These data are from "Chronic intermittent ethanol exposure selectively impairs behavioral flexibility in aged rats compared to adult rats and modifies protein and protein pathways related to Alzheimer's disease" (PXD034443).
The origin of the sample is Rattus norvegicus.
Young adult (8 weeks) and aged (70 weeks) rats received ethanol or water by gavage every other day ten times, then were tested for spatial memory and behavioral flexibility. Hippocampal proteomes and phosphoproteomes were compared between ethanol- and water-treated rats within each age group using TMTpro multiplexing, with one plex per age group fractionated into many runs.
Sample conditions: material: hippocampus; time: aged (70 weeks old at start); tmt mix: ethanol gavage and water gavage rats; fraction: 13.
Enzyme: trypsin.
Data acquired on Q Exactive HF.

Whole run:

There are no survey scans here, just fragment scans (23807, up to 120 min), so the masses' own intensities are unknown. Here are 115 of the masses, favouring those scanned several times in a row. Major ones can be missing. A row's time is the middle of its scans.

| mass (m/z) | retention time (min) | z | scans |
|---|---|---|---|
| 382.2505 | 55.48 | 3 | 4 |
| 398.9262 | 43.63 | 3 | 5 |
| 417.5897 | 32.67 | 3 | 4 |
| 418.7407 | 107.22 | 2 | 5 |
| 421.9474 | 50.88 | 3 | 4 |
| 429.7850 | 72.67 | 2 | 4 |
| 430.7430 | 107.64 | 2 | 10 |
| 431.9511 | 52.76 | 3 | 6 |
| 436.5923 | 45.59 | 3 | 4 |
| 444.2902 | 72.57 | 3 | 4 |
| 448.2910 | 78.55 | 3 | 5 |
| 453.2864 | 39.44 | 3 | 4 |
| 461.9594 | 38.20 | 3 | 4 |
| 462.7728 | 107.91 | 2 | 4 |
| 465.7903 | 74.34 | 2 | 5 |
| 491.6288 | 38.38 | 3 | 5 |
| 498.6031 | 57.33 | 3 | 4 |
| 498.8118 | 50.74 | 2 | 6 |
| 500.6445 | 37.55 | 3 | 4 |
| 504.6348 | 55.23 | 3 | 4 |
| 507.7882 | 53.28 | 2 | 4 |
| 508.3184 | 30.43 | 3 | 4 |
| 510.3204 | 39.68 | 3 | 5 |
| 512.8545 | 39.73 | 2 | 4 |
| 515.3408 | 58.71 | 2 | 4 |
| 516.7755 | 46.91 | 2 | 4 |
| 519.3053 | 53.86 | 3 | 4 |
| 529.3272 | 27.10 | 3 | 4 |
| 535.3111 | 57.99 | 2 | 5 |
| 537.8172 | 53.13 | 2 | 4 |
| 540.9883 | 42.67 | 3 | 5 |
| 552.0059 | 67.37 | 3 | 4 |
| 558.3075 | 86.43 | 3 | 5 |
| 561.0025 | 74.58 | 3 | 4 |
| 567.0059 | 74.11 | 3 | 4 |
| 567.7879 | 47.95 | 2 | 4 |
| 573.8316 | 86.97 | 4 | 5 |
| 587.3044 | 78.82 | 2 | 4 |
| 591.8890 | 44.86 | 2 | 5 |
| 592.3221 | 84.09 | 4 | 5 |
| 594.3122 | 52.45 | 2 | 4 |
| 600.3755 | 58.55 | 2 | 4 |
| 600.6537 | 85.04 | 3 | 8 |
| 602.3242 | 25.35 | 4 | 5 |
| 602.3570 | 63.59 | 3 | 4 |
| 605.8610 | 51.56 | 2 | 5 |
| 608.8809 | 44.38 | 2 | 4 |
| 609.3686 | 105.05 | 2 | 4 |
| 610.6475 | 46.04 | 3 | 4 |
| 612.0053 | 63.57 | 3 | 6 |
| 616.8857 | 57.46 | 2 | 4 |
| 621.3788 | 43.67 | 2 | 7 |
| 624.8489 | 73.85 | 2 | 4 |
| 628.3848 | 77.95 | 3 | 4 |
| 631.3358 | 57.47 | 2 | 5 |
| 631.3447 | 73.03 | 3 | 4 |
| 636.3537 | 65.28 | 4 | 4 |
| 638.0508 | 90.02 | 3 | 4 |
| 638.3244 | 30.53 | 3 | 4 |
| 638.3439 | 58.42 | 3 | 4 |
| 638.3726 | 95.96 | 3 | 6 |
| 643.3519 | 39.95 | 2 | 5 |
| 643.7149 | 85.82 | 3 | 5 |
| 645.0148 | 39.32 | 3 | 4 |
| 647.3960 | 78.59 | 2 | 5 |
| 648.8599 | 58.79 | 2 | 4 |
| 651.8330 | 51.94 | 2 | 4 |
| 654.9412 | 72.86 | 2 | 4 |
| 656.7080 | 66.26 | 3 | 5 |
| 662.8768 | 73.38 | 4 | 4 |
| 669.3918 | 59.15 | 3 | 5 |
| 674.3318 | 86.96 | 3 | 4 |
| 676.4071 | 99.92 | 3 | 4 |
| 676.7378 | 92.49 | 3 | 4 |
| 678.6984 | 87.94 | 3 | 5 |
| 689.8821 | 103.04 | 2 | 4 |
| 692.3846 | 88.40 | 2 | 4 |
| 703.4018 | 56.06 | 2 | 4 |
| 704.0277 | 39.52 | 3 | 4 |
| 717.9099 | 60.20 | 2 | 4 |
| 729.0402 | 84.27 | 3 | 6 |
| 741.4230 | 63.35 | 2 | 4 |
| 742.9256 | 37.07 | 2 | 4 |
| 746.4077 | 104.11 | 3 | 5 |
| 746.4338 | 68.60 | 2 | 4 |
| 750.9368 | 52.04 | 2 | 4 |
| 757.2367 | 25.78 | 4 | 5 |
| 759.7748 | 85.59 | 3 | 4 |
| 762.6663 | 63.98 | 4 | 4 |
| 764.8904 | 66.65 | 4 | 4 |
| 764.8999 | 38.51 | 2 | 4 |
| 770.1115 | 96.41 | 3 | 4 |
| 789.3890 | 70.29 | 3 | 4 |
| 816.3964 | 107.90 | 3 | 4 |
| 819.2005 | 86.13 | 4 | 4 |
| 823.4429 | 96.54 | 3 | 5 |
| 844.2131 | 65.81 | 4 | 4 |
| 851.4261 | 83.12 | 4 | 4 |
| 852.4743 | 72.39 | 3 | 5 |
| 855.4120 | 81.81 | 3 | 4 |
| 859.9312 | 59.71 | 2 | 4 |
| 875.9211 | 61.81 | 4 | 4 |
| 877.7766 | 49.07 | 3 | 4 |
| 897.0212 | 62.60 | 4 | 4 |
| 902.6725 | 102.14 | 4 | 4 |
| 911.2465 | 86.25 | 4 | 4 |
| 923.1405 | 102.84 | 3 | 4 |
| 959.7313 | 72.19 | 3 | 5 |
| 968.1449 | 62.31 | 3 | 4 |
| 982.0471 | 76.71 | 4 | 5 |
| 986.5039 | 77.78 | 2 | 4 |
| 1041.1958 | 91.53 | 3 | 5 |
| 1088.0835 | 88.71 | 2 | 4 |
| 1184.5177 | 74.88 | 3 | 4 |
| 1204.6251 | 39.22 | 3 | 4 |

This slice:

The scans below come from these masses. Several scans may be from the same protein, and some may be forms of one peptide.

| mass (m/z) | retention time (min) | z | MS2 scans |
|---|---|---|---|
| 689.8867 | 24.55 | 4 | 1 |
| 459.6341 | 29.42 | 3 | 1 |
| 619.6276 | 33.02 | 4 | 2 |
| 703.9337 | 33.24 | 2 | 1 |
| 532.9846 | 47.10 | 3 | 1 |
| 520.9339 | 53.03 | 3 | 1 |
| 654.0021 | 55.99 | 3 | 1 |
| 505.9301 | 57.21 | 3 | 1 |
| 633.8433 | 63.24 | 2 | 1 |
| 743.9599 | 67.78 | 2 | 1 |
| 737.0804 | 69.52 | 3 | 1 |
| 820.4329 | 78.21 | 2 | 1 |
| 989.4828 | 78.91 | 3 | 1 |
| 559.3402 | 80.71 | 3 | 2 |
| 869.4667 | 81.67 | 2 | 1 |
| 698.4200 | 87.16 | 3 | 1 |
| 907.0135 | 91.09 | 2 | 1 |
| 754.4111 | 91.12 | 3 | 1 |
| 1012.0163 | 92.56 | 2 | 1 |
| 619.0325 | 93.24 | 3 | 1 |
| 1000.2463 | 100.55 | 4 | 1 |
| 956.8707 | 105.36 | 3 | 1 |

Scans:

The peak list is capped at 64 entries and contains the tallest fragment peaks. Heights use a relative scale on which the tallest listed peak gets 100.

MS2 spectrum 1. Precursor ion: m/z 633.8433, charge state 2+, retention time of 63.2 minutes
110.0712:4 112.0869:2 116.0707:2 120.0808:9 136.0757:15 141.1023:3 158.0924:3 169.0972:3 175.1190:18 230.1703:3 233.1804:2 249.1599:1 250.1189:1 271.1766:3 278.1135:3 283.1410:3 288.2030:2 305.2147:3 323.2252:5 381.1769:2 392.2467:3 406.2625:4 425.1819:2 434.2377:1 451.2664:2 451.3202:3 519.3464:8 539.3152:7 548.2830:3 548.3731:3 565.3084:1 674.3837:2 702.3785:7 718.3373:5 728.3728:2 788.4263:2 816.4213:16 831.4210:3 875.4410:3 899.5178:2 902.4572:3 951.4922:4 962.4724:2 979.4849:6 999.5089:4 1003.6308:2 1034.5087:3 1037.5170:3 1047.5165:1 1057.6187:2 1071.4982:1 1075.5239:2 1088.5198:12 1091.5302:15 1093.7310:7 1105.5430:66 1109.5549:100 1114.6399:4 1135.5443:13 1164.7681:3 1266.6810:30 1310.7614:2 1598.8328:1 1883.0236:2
What each peak is:
175.1190  y1 +R
288.2030  y2 +L
451.2664  y3 +Y
565.3084  y4 +N
728.3728  y5 +Y
875.4410  y6 +F
392.2467  b1 +(tmtpro)-S
539.3152  b2 +F
702.3785  b3 +Y
816.4213  b4 +N
979.4849  b5 +Y
158.0924  y1-NH3
271.1766  y2-NH3
434.2377  y3-NH3
548.2830  y4-NH3
674.3837  a3
788.4263  a4
951.4922  a5
1266.6810  precursor
425.1819  int. FYN
112.0869  immonium R-NH3
120.0808  immonium F
136.0757  immonium Y
305.2147  intact tag
What it could be:
  (tmtpro)-SFYNYLR - 0.99

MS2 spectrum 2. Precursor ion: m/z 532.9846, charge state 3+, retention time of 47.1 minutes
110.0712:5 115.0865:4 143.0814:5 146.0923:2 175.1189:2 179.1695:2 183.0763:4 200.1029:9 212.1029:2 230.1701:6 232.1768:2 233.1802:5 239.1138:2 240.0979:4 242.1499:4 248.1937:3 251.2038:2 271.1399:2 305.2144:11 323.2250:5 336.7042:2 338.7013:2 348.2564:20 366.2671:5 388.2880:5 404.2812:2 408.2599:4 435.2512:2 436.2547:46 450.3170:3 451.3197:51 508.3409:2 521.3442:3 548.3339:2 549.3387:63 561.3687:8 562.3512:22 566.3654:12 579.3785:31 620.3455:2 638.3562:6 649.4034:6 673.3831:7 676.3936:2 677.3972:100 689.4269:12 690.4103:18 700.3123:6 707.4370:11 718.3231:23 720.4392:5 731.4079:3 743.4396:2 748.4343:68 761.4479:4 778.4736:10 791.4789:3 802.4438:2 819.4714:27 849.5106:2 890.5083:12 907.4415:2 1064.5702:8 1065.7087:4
What each peak is:
451.3197  y1 +K(tmtpro)
579.3785  y2 +Q
707.4370  y3 +Q
778.4736  y4 +A
849.5106  y5 +A
436.2547  b1 +(tmtpro)-M
549.3387  b2 +I
677.3972  b3 +Q
748.4343  b4 +A
819.4714  b5 +A
890.5083  b6 +A
561.3687  y2-H2O
562.3512  y2-NH3
689.4269  y3-H2O
690.4103  y3-NH3
761.4479  y4-NH3
731.4079  b4-NH3
802.4438  b5-NH3
408.2599  a1
521.3442  a2
649.4034  a3
720.4392  a4
791.4789  a5
115.0865  int. AA-CO
143.0814  int. AA
200.1029  int. QA
242.1499  int. IQ
271.1399  int. QAA
305.2144  intact tag
What it could be:
  (tmtpro)-MIQAAAQQK(tmtpro) - 0.99

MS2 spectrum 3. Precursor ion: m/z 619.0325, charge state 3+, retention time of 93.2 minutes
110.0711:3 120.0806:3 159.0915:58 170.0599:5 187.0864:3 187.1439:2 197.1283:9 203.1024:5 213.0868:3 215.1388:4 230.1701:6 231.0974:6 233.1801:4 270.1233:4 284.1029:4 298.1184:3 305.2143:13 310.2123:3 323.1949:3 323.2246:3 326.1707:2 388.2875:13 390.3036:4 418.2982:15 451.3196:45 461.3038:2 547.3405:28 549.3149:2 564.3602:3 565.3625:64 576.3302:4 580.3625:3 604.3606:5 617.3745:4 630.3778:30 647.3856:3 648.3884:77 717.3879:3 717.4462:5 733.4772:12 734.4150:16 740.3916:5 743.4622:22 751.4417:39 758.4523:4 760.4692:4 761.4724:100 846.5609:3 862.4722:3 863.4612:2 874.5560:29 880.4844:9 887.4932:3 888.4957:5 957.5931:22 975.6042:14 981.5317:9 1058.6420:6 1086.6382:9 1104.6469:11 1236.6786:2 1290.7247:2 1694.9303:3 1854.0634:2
What each peak is:
451.3196  y1 +K(tmtpro)
565.3625  y2 +N
751.4417  y3 +W
880.4844  y4 +E
981.5317  y5 +T
418.2982  b1 +(tmtpro)-I
547.3405  b2 +E
648.3884  b3 +T
761.4724  b4 +L
874.5560  b5 +L
975.6042  b6 +T
1104.6469  b7 +E
1290.7247  b8 +W
734.4150  y3-NH3
862.4722  y4-H2O
863.4612  y4-NH3
630.3778  b3-H2O
743.4622  b4-H2O
957.5931  b6-H2O
1086.6382  b7-H2O
390.3036  a1
733.4772  a4
846.5609  a5
187.1439  int. TL-CO
197.1283  int. TL-H2O
203.1024  int. ET-CO
213.0868  int. ET-H2O
215.1388  int. TL
231.0974  int. ET
159.0915  immonium W
305.2143  intact tag
What it could be:
  (tmtpro)-IETLLTEWNK(tmtpro) - 0.99

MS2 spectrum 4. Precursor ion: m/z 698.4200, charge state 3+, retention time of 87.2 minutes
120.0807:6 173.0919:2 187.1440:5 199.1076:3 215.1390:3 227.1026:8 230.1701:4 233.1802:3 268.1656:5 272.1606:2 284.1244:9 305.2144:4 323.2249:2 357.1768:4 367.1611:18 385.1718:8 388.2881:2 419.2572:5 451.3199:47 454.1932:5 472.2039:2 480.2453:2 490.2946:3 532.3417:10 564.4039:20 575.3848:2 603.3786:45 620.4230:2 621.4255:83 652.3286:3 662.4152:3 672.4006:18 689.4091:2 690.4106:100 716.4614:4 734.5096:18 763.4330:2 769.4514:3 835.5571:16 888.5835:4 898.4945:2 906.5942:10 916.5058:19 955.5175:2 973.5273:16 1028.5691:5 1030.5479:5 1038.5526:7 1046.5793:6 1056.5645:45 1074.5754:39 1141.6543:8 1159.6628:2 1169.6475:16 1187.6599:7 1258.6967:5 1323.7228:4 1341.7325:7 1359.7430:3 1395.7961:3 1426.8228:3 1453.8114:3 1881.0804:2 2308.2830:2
What each peak is:
451.3199  y1 +K(tmtpro)
564.4039  y2 +L
621.4255  y3 +G
734.5096  y4 +L
835.5571  y5 +T
906.5942  y6 +A
419.2572  b1 +(tmtpro)-N
532.3417  b2 +L
603.3786  b3 +A
690.4106  b4 +S
916.5058  b6 +PE
973.5273  b7 +G
1074.5754  b8 +T
1187.6599  b9 +L
1258.6967  b10 +A
1359.7430  b11 +T
888.5835  y6-H2O
672.4006  b4-H2O
769.4514  b5-H2O
898.4945  b6-H2O
955.5175  b7-H2O
1056.5645  b8-H2O
1169.6475  b9-H2O
1341.7325  b11-H2O
575.3848  a3
662.4152  a4
1046.5793  a8
1159.6628  a9
173.0919  int. AT
187.1440  int. TL-CO
199.1076  int. PE-CO
215.1390  int. TL
227.1026  int. PE
272.1606  int. LAS
284.1244  int. PEG
385.1718  int. ASPE
305.2144  intact tag
What it could be:
  (tmtpro)-NLASPEGTLATLGLK(tmtpro) - 0.99

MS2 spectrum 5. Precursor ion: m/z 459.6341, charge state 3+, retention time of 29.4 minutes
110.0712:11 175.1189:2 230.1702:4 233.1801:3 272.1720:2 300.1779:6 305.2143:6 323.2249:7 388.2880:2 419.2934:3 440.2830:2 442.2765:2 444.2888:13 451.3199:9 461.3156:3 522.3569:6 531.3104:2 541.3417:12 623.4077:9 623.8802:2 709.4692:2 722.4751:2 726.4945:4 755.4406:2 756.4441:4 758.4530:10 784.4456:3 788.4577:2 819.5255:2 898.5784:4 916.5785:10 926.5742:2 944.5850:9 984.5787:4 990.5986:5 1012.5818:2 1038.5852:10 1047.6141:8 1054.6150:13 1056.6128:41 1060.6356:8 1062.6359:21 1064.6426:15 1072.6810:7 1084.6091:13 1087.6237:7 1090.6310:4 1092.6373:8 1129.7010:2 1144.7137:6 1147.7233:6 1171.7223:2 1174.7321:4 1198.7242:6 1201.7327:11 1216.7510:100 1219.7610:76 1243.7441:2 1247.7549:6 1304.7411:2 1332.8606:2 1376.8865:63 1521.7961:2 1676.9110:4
What each peak is:
451.3199  y1 +K(tmtpro)
522.3569  y2 +A
623.4077  y3 +T
722.4751  y4 +V
819.5255  y5 +P
916.5785  y6 +P
461.3156  b1 +(tmtpro)-R
926.5742  b6
541.3417  b2-NH3
898.5784  a6
1376.8865  precursor
305.2143  intact tag
What it could be:
  (tmtpro)-RPPVTAK(tmtpro) - 0.90

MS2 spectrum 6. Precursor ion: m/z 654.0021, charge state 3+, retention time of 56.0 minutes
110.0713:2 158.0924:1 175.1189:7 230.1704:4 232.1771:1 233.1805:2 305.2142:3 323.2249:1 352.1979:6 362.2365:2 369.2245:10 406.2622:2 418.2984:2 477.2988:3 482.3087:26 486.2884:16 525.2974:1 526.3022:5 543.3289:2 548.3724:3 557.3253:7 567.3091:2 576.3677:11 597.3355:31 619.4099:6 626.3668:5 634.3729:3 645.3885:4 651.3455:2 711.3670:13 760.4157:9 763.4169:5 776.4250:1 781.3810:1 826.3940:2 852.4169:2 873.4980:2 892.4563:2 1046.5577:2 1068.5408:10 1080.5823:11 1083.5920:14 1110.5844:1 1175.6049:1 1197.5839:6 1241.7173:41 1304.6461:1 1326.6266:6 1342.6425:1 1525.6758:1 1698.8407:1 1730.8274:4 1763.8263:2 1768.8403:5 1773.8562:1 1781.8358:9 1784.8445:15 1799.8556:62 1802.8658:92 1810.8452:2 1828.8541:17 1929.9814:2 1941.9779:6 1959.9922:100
What each peak is:
175.1189  y1 +R
776.4250  y8
1046.5577  y11 +AQA
1197.5839  y12 +E(na)
1326.6266  y13 +E
418.2984  b1 +(tmtpro)-L
634.3729  b3 +SE
763.4169  b4 +E
1342.6425  b10
1698.8407  b14
158.0924  y1-NH3
1525.6758  y15-NH3
1768.8403  b15-NH3
1959.9922  precursor
305.2142  intact tag
What it could be:
  (tmtpro)-LSEEEAQASAISVGSR, carrying a sodium ion in place of a proton (+21.982 Da) at an undetermined site - 0.40
  another sequence or form - 0.60

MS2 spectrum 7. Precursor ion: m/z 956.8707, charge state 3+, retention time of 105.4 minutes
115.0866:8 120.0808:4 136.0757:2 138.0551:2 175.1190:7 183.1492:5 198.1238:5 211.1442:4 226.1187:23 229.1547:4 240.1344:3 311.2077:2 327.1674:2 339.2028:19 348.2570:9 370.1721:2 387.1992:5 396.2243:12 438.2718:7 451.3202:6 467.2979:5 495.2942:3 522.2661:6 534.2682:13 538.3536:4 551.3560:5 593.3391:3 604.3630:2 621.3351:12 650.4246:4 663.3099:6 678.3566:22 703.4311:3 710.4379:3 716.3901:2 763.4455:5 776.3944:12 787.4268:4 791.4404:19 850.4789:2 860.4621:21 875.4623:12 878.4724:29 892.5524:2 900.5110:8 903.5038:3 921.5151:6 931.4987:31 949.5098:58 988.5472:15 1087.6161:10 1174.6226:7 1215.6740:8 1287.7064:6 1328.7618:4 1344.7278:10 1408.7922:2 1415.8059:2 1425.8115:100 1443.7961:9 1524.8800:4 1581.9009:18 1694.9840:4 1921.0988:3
What each peak is:
175.1190  y1 +R
387.1992  y3 +PD
534.2682  y4 +F
663.3099  y5 +E
776.3944  y6 +L
875.4623  y7 +V
988.5472  y8 +L
1087.6161  y9 +V
1215.6740  y10 +Q
1328.7618  y11 +L
1425.8115  y12 +P
1524.8800  y13 +V
1581.9009  y14 +G
1694.9840  y15 +L
522.2661  b2 +(tmtpro)-GC(cam)
621.3351  b3 +V
678.3566  b4 +G
791.4404  b5 +L
878.4724  b6 +S
949.5098  b7 +A
1174.6226  b9 +PQ
1287.7064  b10 +L
1344.7278  b11 +G
1443.7961  b12 +V
370.1721  y3-NH3
1408.7922  y12-NH3
903.5038  y16-NH3^2
860.4621  b6-H2O
931.4987  b7-H2O
593.3391  a3
763.4455  a5
850.4789  a6
921.5151  a7
1415.8059  a12
183.1492  int. PL-CO
198.1238  int. PQ-CO
211.1442  int. PL
226.1187  int. PQ
339.2028  int. PQL
396.2243  int. PQLG
438.2718  int. VPLQ
495.2942  int. PQLGV
551.3560  int. PLQVL
650.4246  int. PLQVLV
120.0808  immonium F
What it could be:
  (tmtpro)-GC(cam)VGLSAPQLGVPLQVLVLEFPDR - 0.99

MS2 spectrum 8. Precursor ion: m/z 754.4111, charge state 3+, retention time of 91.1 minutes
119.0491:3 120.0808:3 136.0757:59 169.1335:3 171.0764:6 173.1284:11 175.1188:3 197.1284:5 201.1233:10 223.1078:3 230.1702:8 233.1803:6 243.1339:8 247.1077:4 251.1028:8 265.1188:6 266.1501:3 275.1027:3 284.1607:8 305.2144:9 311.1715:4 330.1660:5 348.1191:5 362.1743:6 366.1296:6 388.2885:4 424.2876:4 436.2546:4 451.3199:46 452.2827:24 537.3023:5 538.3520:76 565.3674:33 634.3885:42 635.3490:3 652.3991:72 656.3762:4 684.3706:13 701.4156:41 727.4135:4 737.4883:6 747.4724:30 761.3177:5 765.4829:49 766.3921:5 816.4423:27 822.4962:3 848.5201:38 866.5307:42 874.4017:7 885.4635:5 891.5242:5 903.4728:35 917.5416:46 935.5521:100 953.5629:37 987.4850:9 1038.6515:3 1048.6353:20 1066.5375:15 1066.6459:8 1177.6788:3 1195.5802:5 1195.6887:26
What each peak is:
451.3199  y1 +K(tmtpro)
538.3520  y2 +S
701.4156  y3 +Y
816.4423  y4 +D
903.4728  y5 +S
1066.5375  y6 +Y
1195.5802  y7 +E
452.2827  b1 +(tmtpro)-F
565.3674  b2 +I
652.3991  b3 +S
765.4829  b4 +L
866.5307  b5 +T
953.5629  b6 +S
1066.6459  b7 +L
1195.6887  b8 +E
885.4635  y5-H2O
634.3885  b3-H2O
747.4724  b4-H2O
848.5201  b5-H2O
935.5521  b6-H2O
1048.6353  b7-H2O
1177.6788  b8-H2O
424.2876  a1
737.4883  a4
1038.6515  a7
173.1284  int. IS-CO
201.1233  int. IS
223.1078  int. YS-CO
243.1339  int. LE
251.1028  int. YS
330.1660  int. SLE
348.1191  int. YSD-H2O
366.1296  int. YSD
120.0808  immonium F
136.0757  immonium Y
305.2144  intact tag
What it could be:
  (tmtpro)-FISLTSLEYSDYSK(tmtpro) - 0.99

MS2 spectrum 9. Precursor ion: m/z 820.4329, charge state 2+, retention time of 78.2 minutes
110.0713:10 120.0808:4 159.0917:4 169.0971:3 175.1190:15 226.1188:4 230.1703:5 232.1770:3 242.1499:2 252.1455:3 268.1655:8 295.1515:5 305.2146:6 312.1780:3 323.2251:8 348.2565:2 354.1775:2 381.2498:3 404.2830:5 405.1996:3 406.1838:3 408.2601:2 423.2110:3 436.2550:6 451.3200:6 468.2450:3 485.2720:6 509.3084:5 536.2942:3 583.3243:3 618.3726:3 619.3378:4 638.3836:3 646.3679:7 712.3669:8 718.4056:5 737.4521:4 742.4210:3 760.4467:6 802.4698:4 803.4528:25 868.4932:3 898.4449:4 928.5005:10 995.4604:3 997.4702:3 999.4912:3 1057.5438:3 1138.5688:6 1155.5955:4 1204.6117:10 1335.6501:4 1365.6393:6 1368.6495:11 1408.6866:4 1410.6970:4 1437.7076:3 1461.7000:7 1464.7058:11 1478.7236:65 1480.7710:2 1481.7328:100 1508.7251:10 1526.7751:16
What each peak is:
485.2720  y4
742.4210  y6 +TR
928.5005  y7 +W
1057.5438  y8 +E
1204.6117  y9 +F
436.2550  b1 +(tmtpro)-M
583.3243  b2 +F
712.3669  b3 +E
898.4449  b4 +W
999.4912  b5 +T
1155.5955  b6 +R
242.1499  y2-H2O
468.2450  y4-NH3
1138.5688  b6-NH3
408.2601  a1
120.0808  immonium F
159.0917  immonium W
305.2146  intact tag
What it could be:
  (tmtpro)-MFEWTRPQQL - 0.99

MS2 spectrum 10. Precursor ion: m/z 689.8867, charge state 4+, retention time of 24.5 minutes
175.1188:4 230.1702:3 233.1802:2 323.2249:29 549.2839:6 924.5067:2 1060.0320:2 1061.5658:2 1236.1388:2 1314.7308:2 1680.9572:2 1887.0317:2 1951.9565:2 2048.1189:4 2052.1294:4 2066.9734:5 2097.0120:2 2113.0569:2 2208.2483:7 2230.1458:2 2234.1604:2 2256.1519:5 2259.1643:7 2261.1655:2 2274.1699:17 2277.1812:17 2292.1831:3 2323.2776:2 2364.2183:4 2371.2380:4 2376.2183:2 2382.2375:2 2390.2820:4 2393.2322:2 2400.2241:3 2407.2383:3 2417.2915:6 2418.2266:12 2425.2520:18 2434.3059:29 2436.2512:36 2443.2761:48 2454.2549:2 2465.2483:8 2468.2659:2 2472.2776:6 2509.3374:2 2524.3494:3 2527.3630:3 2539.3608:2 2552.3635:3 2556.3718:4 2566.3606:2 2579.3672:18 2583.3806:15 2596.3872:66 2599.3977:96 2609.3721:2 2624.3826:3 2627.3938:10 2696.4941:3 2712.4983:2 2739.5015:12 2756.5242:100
What each peak is: none
What it could be: unidentified

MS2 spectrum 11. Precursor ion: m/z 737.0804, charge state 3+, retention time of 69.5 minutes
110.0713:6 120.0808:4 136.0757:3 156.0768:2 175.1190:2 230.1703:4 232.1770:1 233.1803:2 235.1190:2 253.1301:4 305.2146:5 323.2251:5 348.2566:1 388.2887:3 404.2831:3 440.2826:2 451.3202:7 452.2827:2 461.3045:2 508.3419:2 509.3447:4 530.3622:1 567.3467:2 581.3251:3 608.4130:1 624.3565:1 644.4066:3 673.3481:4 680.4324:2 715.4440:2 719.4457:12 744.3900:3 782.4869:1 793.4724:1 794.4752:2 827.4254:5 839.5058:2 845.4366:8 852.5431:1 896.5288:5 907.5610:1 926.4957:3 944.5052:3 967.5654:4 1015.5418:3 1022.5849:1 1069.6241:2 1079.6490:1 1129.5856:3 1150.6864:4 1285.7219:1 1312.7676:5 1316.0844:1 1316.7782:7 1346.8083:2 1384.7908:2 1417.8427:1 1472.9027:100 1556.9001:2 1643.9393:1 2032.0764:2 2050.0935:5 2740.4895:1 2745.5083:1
What each peak is:
156.0768  y1 +H
253.1301  y2 +P
782.4869  y4 +PK(tmtpro)
839.5058  y5 +G
896.5288  y6 +G
967.5654  y7 +A
452.2827  b1 +(tmtpro)-F
581.3251  b2 +E
744.3900  b3 +Y
845.4366  b4 +T
944.5052  b5 +V
1015.5418  b6 +A
1129.5856  b7 +N
235.1190  y2-H2O
827.4254  b4-H2O
926.4957  b5-H2O
644.4066  int. GGPK(tmtpro)
110.0713  immonium H
120.0808  immonium F
136.0757  immonium Y
305.2146  intact tag
What it could be:
  (tmtpro)-FEYTVANLAGGPK(tmtpro)PH - 0.99

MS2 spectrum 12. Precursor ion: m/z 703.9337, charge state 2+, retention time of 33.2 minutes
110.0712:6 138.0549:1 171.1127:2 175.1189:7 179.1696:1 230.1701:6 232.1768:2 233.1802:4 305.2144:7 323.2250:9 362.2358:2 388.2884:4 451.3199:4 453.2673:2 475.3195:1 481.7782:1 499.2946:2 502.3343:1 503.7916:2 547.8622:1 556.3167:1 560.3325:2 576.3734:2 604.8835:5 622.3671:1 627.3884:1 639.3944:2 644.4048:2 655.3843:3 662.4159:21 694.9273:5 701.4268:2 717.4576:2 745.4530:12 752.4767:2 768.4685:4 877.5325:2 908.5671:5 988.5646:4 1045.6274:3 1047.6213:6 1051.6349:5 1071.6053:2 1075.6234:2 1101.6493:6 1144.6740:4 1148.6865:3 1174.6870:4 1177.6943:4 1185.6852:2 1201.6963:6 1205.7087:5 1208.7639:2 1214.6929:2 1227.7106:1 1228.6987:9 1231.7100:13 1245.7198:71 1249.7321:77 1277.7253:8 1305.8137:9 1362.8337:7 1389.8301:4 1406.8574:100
What each peak is:
175.1189  y1 +R
502.3343  y4 +TLI
639.3944  y5 +H
752.4767  y6 +L
908.5671  y8 +GV
1045.6274  y9 +H
362.2358  b1 +(tmtpro)-G
499.2946  b2 +H
556.3167  b3 +G
655.3843  b4 +V
768.4685  b5 +L
453.2673  b6^2 +H
503.7916  b7^2 +T
560.3325  b8^2 +L
622.3671  y5-NH3
988.5646  b7-H2O
1101.6493  b8-H2O
627.3884  a4
694.9273  precursor-H2O^2
1406.8574  precursor
110.0712  immonium H
305.2144  intact tag
What it could be:
  (tmtpro)-GHGVLHTLIR - 0.90

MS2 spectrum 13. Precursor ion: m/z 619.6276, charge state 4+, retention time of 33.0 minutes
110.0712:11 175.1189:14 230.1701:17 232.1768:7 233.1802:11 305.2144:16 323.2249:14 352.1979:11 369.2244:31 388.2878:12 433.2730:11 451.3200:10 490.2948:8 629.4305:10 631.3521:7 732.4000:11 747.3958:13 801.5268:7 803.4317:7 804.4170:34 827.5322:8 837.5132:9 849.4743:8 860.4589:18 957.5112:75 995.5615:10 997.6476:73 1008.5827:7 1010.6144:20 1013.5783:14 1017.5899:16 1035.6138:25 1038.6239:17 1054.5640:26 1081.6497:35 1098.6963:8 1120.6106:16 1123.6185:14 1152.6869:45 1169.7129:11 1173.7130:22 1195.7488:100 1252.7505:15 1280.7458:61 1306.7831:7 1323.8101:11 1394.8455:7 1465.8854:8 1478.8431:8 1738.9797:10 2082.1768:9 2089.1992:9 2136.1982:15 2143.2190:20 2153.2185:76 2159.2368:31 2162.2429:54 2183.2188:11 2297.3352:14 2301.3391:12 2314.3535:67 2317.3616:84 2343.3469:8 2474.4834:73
What each peak is:
175.1189  y1 +R
369.2244  y3 +PP
801.5268  y4 +K(tmtpro)
997.6476  y6 +PV
1098.6963  y7 +T
1195.7488  y8 +P
1323.8101  y9 +Q
1394.8455  y10 +A
1465.8854  y11 +A
1738.9797  y14 +GSE
1010.6144  b4
1081.6497  b5 +A
1152.6869  b6 +A
1280.7458  b7 +Q
1478.8431  b9 +PT
352.1979  y3-NH3
1306.7831  y9-NH3
1252.7505  a7
629.4305  int. PVK(tmtpro)
827.5322  int. PTPVK(tmtpro)
305.2144  intact tag
What it could be:
  (tmtpro)-K(tmtpro)GSEAAQPTPVK(tmtpro)PPR - 0.99

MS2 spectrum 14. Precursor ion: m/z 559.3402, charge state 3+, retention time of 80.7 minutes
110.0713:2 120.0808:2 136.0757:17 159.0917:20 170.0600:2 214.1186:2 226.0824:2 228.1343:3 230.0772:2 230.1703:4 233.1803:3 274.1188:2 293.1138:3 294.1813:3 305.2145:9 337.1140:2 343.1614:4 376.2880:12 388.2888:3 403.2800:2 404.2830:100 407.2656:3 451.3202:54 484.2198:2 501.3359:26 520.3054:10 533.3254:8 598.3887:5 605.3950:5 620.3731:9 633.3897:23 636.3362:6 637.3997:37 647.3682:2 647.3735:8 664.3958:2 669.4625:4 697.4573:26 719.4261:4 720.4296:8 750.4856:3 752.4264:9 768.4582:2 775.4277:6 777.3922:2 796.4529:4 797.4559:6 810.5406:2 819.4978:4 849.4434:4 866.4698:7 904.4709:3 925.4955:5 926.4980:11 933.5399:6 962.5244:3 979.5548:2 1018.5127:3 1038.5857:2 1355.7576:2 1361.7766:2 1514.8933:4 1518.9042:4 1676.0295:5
What each peak is:
451.3202  y1 +K(tmtpro)
637.3997  y2 +W
752.4264  y3 +D
866.4698  y4 +N
979.5548  y5 +L
404.2830  b1 +(tmtpro)-V
501.3359  b2 +P
598.3887  b3 +P
697.4573  b4 +V
810.5406  b5 +L
620.3731  y2-NH3
849.4434  y4-NH3
962.5244  y5-NH3
376.2880  a1
669.4625  a4
228.1343  int. LN
230.0772  int. ND
294.1813  int. PPV
343.1614  int. LND
407.2656  int. PPVL
636.3362  int. PPVLND
159.0917  immonium W
305.2145  intact tag
What it could be:
  (tmtpro)-VPPVLNDWK(tmtpro) - 0.99

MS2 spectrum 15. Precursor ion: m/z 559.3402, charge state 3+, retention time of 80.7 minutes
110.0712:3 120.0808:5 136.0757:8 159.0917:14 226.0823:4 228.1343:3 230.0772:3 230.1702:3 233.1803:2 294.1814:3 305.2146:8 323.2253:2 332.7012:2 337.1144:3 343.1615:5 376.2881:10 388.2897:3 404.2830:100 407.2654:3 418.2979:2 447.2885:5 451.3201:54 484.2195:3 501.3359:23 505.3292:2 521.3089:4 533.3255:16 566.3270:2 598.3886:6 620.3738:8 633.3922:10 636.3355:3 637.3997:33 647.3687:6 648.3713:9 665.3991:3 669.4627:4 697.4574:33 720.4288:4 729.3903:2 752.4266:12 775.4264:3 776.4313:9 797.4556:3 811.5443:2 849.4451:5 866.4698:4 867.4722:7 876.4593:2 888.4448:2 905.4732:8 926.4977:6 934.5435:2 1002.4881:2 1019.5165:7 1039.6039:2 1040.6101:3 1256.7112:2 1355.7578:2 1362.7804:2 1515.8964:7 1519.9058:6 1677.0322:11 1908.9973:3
The same precursor as scan 14 and at about the same time. The peaks in common include scan 14's b1, b2, b3, b4, y1, y2, y3 and y4.
What each peak is:
451.3201  y1 +K(tmtpro)
637.3997  y2 +W
752.4266  y3 +D
866.4698  y4 +N
404.2830  b1 +(tmtpro)-V
501.3359  b2 +P
598.3886  b3 +P
697.4574  b4 +V
1039.6039  b7 +LND
620.3738  y2-NH3
849.4451  y4-NH3
376.2881  a1
669.4627  a4
228.1343  int. LN
230.0772  int. ND
294.1814  int. PPV
343.1615  int. LND
407.2654  int. PPVL
521.3089  int. PPVLN
636.3355  int. PPVLND
159.0917  immonium W
305.2146  intact tag
1040.6101  b7 iso1
What it could be:
  (tmtpro)-VPPVLNDWK(tmtpro) - 0.99

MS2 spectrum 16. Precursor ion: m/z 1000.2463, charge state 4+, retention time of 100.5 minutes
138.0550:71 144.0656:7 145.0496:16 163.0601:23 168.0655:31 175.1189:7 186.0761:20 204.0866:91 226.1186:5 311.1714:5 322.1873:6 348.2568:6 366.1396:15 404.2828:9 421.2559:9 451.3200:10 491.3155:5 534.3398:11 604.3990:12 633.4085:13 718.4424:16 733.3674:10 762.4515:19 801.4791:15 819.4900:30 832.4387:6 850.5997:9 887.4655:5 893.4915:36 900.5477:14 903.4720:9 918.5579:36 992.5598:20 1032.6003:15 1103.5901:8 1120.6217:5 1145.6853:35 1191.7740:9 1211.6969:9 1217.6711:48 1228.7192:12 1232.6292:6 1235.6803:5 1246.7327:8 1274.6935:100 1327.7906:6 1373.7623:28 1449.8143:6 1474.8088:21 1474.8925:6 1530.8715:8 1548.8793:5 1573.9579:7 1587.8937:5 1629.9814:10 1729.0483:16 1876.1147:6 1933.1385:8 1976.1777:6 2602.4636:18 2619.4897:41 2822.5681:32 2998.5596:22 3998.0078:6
What each peak is:
175.1189  y1 +R
322.1873  y2 +F
421.2559  y3 +V
534.3398  y4 +I
633.4085  y5 +V
762.4515  y6 +E
893.4915  y7 +M
992.5598  y8 +V
1120.6217  y9 +Q
1217.6711  y10 +P
1274.6935  y11 +G
1373.7623  y12 +V
1474.8088  y13 +T
1587.8937  y14 +L
404.2828  b1 +(tmtpro)-V
491.3155  b2 +S
604.3990  b3 +I
718.4424  b4 +N
819.4900  b5 +T
918.5579  b6 +V
1032.6003  b7 +N
1145.6853  b8 +L
1246.7327  b9 +T
1103.5901  y9-NH3
801.4791  b5-H2O
900.5477  b6-H2O
1228.7192  b9-H2O
1327.7906  b10-H2O
138.0550  ox HexNAc fragment
144.0656  ox HexNAc fragment
168.0655  ox HexNAc-2H2O
186.0761  ox HexNAc-H2O
204.0866  ox HexNAc
366.1396  ox HexHexNAc
2619.4897  Y0
2822.5681  Y1
226.1186  int. PQ
What it could be:
  (tmtpro)-VSINTVN(HexNAc2Hex6)LTVGPQVMEVIVFR - 0.90

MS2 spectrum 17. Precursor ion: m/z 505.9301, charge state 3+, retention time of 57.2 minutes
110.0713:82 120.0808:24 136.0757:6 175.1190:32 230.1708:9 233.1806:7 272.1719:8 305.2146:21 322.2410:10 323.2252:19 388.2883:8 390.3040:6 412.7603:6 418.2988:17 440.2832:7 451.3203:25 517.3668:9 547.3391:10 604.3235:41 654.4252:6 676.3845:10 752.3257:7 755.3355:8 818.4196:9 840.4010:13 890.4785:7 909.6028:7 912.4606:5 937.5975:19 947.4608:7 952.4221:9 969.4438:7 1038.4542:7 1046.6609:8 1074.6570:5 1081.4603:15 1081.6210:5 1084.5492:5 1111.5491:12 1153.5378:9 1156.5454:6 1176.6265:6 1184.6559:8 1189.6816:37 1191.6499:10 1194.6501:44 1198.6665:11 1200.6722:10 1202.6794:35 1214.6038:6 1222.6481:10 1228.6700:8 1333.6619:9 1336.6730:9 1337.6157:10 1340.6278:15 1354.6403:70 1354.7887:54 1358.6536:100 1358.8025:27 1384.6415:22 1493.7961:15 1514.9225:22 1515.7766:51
What each peak is:
175.1190  y1 +R
604.3235  y5
840.4010  y7 +VD(na)
969.4438  y8 +E
418.2988  b1 +(tmtpro)-I
547.3391  b2 +E
676.3845  b3 +E
912.4606  b5 +VD(na)
1111.5491  b7 +AQ
952.4221  y8-NH3
1081.4603  y9-NH3
390.3040  a1
1515.7766  precursor
305.2146  intact tag
What it could be:
  (tmtpro)-IEEVDAQMVR with a sodium ion in place of a proton (+21.982 Da) (unlocalised) - 0.90

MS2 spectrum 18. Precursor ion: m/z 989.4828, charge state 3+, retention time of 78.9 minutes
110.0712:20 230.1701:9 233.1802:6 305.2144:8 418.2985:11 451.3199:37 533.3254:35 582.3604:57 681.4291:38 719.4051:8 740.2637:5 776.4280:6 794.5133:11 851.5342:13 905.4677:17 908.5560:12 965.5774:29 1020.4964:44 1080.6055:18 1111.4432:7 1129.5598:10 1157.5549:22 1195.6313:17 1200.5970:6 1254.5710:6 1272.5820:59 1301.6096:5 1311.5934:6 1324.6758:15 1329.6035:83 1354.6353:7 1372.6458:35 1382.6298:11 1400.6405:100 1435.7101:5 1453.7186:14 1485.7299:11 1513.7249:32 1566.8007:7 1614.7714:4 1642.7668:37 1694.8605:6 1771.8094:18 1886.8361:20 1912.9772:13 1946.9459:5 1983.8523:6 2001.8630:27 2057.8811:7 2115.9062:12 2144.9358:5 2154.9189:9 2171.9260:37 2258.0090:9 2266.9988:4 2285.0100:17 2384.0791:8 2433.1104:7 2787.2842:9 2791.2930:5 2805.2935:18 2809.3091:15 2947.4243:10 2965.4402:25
What each peak is:
451.3199  y1 +K(tmtpro)
582.3604  y2 +M
681.4291  y3 +V
794.5133  y4 +L
851.5342  y5 +G
908.5560  y6 +G
965.5774  y7 +G
1080.6055  y8 +D
1195.6313  y9 +D
1324.6758  y10 +E
1453.7186  y11 +E
1566.8007  y12 +L
1694.8605  y14 +GA
1946.9459  y16 +HD
418.2985  b1 +(tmtpro)-L
533.3254  b2 +D
719.4051  b3 +W
776.4280  b4 +G
905.4677  b5 +E
1020.4964  b6 +D
1157.5549  b7 +H
1272.5820  b8 +D
1329.6035  b9 +G
1400.6405  b10 +A
1513.7249  b11 +L
1642.7668  b12 +E
1771.8094  b13 +E
1886.8361  b14 +D
2001.8630  b15 +D
2115.9062  b17 +GG
1435.7101  y11-H2O
1254.5710  b8-H2O
1311.5934  b9-H2O
1382.6298  b10-H2O
1983.8523  b15-H2O
2154.9189  b18-H2O
1129.5598  a7
1301.6096  a9
1372.6458  a10
1485.7299  a11
1614.7714  a12
110.0712  immonium H
305.2144  intact tag
What it could be:
  (tmtpro)-LDWGEDHDGALEEDDGGGLVMK(tmtpro) - 0.99

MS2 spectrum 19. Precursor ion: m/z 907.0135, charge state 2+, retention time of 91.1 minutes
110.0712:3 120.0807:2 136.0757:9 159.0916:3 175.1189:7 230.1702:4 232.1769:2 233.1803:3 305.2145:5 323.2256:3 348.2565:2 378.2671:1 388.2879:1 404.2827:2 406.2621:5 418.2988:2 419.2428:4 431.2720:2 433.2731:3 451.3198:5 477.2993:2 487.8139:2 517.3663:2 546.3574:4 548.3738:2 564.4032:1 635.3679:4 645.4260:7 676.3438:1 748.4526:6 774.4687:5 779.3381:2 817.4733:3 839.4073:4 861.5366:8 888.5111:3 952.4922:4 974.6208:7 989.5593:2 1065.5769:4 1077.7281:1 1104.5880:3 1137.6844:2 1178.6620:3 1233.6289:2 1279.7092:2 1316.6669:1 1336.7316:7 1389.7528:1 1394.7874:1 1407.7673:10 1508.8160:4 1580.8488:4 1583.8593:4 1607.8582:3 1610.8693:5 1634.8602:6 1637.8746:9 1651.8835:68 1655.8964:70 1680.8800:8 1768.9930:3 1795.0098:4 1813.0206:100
What each peak is:
175.1189  y1 +R
419.2428  y3 +LM
676.3438  y5 +QE
839.4073  y6 +Y
952.4922  y7 +L
1065.5769  y8 +L
1178.6620  y9 +L
1279.7092  y10 +T
1336.7316  y11 +G
1407.7673  y12 +A
406.2621  b1 +(tmtpro)-T
477.2993  b2 +A
635.3679  b4 +GT
748.4526  b5 +L
861.5366  b6 +L
974.6208  b7 +L
1137.6844  b8 +Y
1394.7874  b10 +QE
1389.7528  y12-H2O
378.2671  a1
1813.0206  precursor
136.0757  immonium Y
305.2145  intact tag
What it could be:
  (tmtpro)-TAGTLLLYQELMR - 0.99

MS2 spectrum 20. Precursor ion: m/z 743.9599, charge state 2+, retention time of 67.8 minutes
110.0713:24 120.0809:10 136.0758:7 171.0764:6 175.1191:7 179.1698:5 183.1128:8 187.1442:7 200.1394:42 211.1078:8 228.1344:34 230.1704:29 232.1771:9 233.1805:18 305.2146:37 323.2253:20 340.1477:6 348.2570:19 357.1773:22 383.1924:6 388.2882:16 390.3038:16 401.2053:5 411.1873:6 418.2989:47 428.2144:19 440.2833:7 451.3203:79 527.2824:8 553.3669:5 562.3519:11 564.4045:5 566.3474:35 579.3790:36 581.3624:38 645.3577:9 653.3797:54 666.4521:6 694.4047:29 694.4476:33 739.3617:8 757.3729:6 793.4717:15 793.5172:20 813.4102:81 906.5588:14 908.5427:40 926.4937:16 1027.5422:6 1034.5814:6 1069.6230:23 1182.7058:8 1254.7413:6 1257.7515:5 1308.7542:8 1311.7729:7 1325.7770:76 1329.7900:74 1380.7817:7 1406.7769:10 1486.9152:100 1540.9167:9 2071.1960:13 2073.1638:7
What each peak is:
451.3203  y1 +K(tmtpro)
579.3790  y2 +Q
694.4047  y3 +D
793.4717  y4 +V
906.5588  y5 +L
1069.6230  y6 +Y
418.2989  b1 +(tmtpro)-L
581.3624  b2 +Y
694.4476  b3 +L
793.5172  b4 +V
908.5427  b5 +D
562.3519  y2-NH3
390.3038  a1
553.3669  a2
666.4521  a3
1486.9152  precursor
136.0758  immonium Y
305.2146  intact tag
What it could be:
  (tmtpro)-LYLVDQK(tmtpro) - 0.99

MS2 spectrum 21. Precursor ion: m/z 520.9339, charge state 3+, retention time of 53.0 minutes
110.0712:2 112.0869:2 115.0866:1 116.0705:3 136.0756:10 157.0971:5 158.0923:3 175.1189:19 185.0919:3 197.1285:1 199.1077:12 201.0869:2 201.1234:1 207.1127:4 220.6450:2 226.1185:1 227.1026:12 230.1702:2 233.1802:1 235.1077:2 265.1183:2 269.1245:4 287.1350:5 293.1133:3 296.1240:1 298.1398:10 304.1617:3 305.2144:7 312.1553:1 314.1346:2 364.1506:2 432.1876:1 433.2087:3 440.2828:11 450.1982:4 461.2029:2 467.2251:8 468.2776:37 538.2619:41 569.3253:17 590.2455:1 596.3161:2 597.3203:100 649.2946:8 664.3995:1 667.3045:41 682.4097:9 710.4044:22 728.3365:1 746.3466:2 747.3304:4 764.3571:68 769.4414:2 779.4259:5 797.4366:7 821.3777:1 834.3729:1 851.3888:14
What each peak is:
175.1189  y1 +R
304.1617  y2 +E
467.2251  y3 +Y
538.2619  y4 +A
667.3045  y5 +E
764.3571  y6 +P
851.3888  y7 +S
468.2776  b1 +(tmtpro)-Y
597.3203  b2 +E
710.4044  b3 +I
797.4366  b4 +S
158.0923  y1-NH3
287.1350  y2-NH3
450.1982  y3-NH3
649.2946  y5-H2O
746.3466  y6-H2O
747.3304  y6-NH3
779.4259  b4-H2O
440.2828  a1
569.3253  a2
682.4097  a3
769.4414  a4
157.0971  int. SP-CO
185.0919  int. SP
199.1077  int. PE-CO
201.0869  int. EA
201.1234  int. IS
207.1127  int. AY-CO
227.1026  int. PE
235.1077  int. AY
265.1183  int. YE-CO
293.1133  int. YE
296.1240  int. SPE-H2O
298.1398  int. PEA
314.1346  int. SPE
364.1506  int. EAY
461.2029  int. PEAY
590.2455  int. PEAYE
112.0869  immonium R-NH3
136.0756  immonium Y
305.2144  intact tag
What it could be:
  (tmtpro)-YEISPEAYER - 0.99

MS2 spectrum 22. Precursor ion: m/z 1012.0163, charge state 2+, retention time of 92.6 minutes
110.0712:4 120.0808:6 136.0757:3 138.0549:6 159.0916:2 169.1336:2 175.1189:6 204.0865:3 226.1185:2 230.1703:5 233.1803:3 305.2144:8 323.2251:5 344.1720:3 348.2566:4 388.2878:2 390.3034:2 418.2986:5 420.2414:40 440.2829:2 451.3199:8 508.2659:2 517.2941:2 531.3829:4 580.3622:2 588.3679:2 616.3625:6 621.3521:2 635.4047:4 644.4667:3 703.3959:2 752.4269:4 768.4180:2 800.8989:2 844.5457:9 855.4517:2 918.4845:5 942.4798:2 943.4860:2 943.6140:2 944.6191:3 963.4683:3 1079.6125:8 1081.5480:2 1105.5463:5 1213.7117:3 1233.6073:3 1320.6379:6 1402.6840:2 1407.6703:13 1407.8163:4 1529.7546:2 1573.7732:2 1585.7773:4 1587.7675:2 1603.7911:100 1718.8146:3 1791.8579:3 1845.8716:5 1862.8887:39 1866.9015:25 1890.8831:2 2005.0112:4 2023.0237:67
What each peak is:
175.1189  y1 +R
508.2659  y3 +FW
621.3521  y4 +L
768.4180  y5 +F
855.4517  y6 +S
942.4798  y7 +S
1105.5463  y8 +Y
1233.6073  y9 +Q
1320.6379  y10 +S
1407.6703  y11 +S
1603.7911  y13 +PV
420.2414  b1 +(tmtpro)-D
517.2941  b2 +P
616.3625  b3 +V
703.3959  b4 +S
918.4845  b6 +SQ
1081.5480  b7 +Y
1402.6840  b10 +SSF
344.1720  y2-NH3
1585.7773  y13-H2O
588.3679  a3
2023.0237  precursor
120.0808  immonium F
136.0757  immonium Y
159.0916  immonium W
305.2144  intact tag
943.4860  y7 iso1
What it could be:
  (tmtpro)-DPVSSQYSSFLFWR - 0.99

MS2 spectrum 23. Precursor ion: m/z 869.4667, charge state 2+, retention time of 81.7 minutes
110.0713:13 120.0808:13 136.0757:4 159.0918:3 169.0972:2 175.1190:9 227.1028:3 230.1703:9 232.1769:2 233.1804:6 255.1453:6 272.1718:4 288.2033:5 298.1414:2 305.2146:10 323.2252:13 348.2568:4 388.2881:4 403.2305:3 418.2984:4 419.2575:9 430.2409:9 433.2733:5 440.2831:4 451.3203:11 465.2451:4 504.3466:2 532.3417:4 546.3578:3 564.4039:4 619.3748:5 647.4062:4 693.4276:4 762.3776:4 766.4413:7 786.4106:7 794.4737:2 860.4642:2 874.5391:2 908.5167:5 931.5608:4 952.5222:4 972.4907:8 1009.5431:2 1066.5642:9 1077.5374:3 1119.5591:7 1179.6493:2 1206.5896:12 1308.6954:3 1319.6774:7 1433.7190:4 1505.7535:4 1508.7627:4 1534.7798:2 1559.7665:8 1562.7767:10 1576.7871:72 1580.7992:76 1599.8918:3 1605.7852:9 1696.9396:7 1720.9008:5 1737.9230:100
What each peak is:
175.1190  y1 +R
272.1718  y2 +P
430.2409  y4 +AS
786.4106  y8
972.4907  y9 +W
1119.5591  y10 +F
1206.5896  y11 +S
1319.6774  y12 +L
419.2575  b1 +(tmtpro)-N
532.3417  b2 +L
619.3748  b3 +S
766.4413  b4 +F
952.5222  b5 +W
1009.5431  b6 +G
1066.5642  b7 +G
1179.6493  b8 +L
1308.6954  b9 +E
255.1453  y2-NH3
504.3466  a2
860.4642  precursor-H2O^2
1737.9230  precursor
120.0808  immonium F
159.0918  immonium W
305.2146  intact tag
What it could be:
  (tmtpro)-NLSFWGGLEASPR - 0.99

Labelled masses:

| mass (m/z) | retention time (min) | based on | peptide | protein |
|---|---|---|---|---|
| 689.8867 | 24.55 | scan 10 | no label | - |
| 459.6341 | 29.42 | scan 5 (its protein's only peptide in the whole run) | (tmtpro)-RPPVTAK(tmtpro) | Ift88 (rests on one peptide) |
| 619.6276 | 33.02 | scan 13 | (tmtpro)-K(tmtpro)GSEAAQPTPVK(tmtpro)PPR | Cavin3 |
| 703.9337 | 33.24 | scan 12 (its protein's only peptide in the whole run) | (tmtpro)-GHGVLHTLIR | Dcaf11 (rests on one peptide) |
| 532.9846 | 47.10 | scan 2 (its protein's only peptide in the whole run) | (tmtpro)-MIQAAAQQK(tmtpro) | Shpk (rests on one peptide) |
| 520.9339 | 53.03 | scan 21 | (tmtpro)-YEISPEAYER | Tbcb |
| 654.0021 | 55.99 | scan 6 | (tmtpro)-LSEEEAQASAISVGSR with a sodium ion in place of a proton (+21.982 Da) (unlocalised) (only a guess) | Tbcb, if the peptide is right |
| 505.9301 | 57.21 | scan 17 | (tmtpro)-IEEVDAQMVR, carrying a sodium ion in place of a proton (+21.982 Da) at an undetermined site | Uqcrc1 |
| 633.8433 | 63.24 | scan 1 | (tmtpro)-SFYNYLR | Dmxl2 |
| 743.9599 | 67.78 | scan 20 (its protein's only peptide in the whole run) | (tmtpro)-LYLVDQK(tmtpro) | Enc1 (rests on one peptide) |
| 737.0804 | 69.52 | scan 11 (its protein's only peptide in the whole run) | (tmtpro)-FEYTVANLAGGPK(tmtpro)PH | Acp6 (rests on one peptide) |
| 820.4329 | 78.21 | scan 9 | (tmtpro)-MFEWTRPQQL | Dmxl2 |
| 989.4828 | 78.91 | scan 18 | (tmtpro)-LDWGEDHDGALEEDDGGGLVMK(tmtpro) | Dmxl2 |
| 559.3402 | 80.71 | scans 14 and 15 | (tmtpro)-VPPVLNDWK(tmtpro) | Dmxl2 |
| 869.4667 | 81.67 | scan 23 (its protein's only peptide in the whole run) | (tmtpro)-NLSFWGGLEASPR | Cacnb1 (rests on one peptide) |
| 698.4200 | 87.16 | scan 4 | (tmtpro)-NLASPEGTLATLGLK(tmtpro) | Dmxl2 |
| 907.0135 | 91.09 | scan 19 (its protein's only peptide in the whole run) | (tmtpro)-TAGTLLLYQELMR | Tbk1 (rests on one peptide) |
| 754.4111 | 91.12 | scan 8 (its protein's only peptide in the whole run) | (tmtpro)-FISLTSLEYSDYSK(tmtpro) | Eif2b1 (rests on one peptide) |
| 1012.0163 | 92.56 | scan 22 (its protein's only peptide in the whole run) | (tmtpro)-DPVSSQYSSFLFWR | Mllt11 (rests on one peptide) |
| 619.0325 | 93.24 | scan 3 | (tmtpro)-IETLLTEWNK(tmtpro) | Dmxl2 |
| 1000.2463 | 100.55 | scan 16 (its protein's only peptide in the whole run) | (tmtpro)-VSINTVN(HexNAc2Hex6)LTVGPQVMEVIVFR | Gpnmb (rests on one peptide) |
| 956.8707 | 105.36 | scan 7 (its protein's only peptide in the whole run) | (tmtpro)-GC(cam)VGLSAPQLGVPLQVLVLEFPDR | Pdf (rests on one peptide) |

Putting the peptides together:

- Scans 1, 3, 4, 9, 14, 15 and 18: 6 peptides of Dmx-like 2 (Dmxl2, F1M3W5). These scans cover residues 153-161, 495-504, 1840-1846, 1855-1869, 1977-1998 and 2809-2818 of its 3056 residues.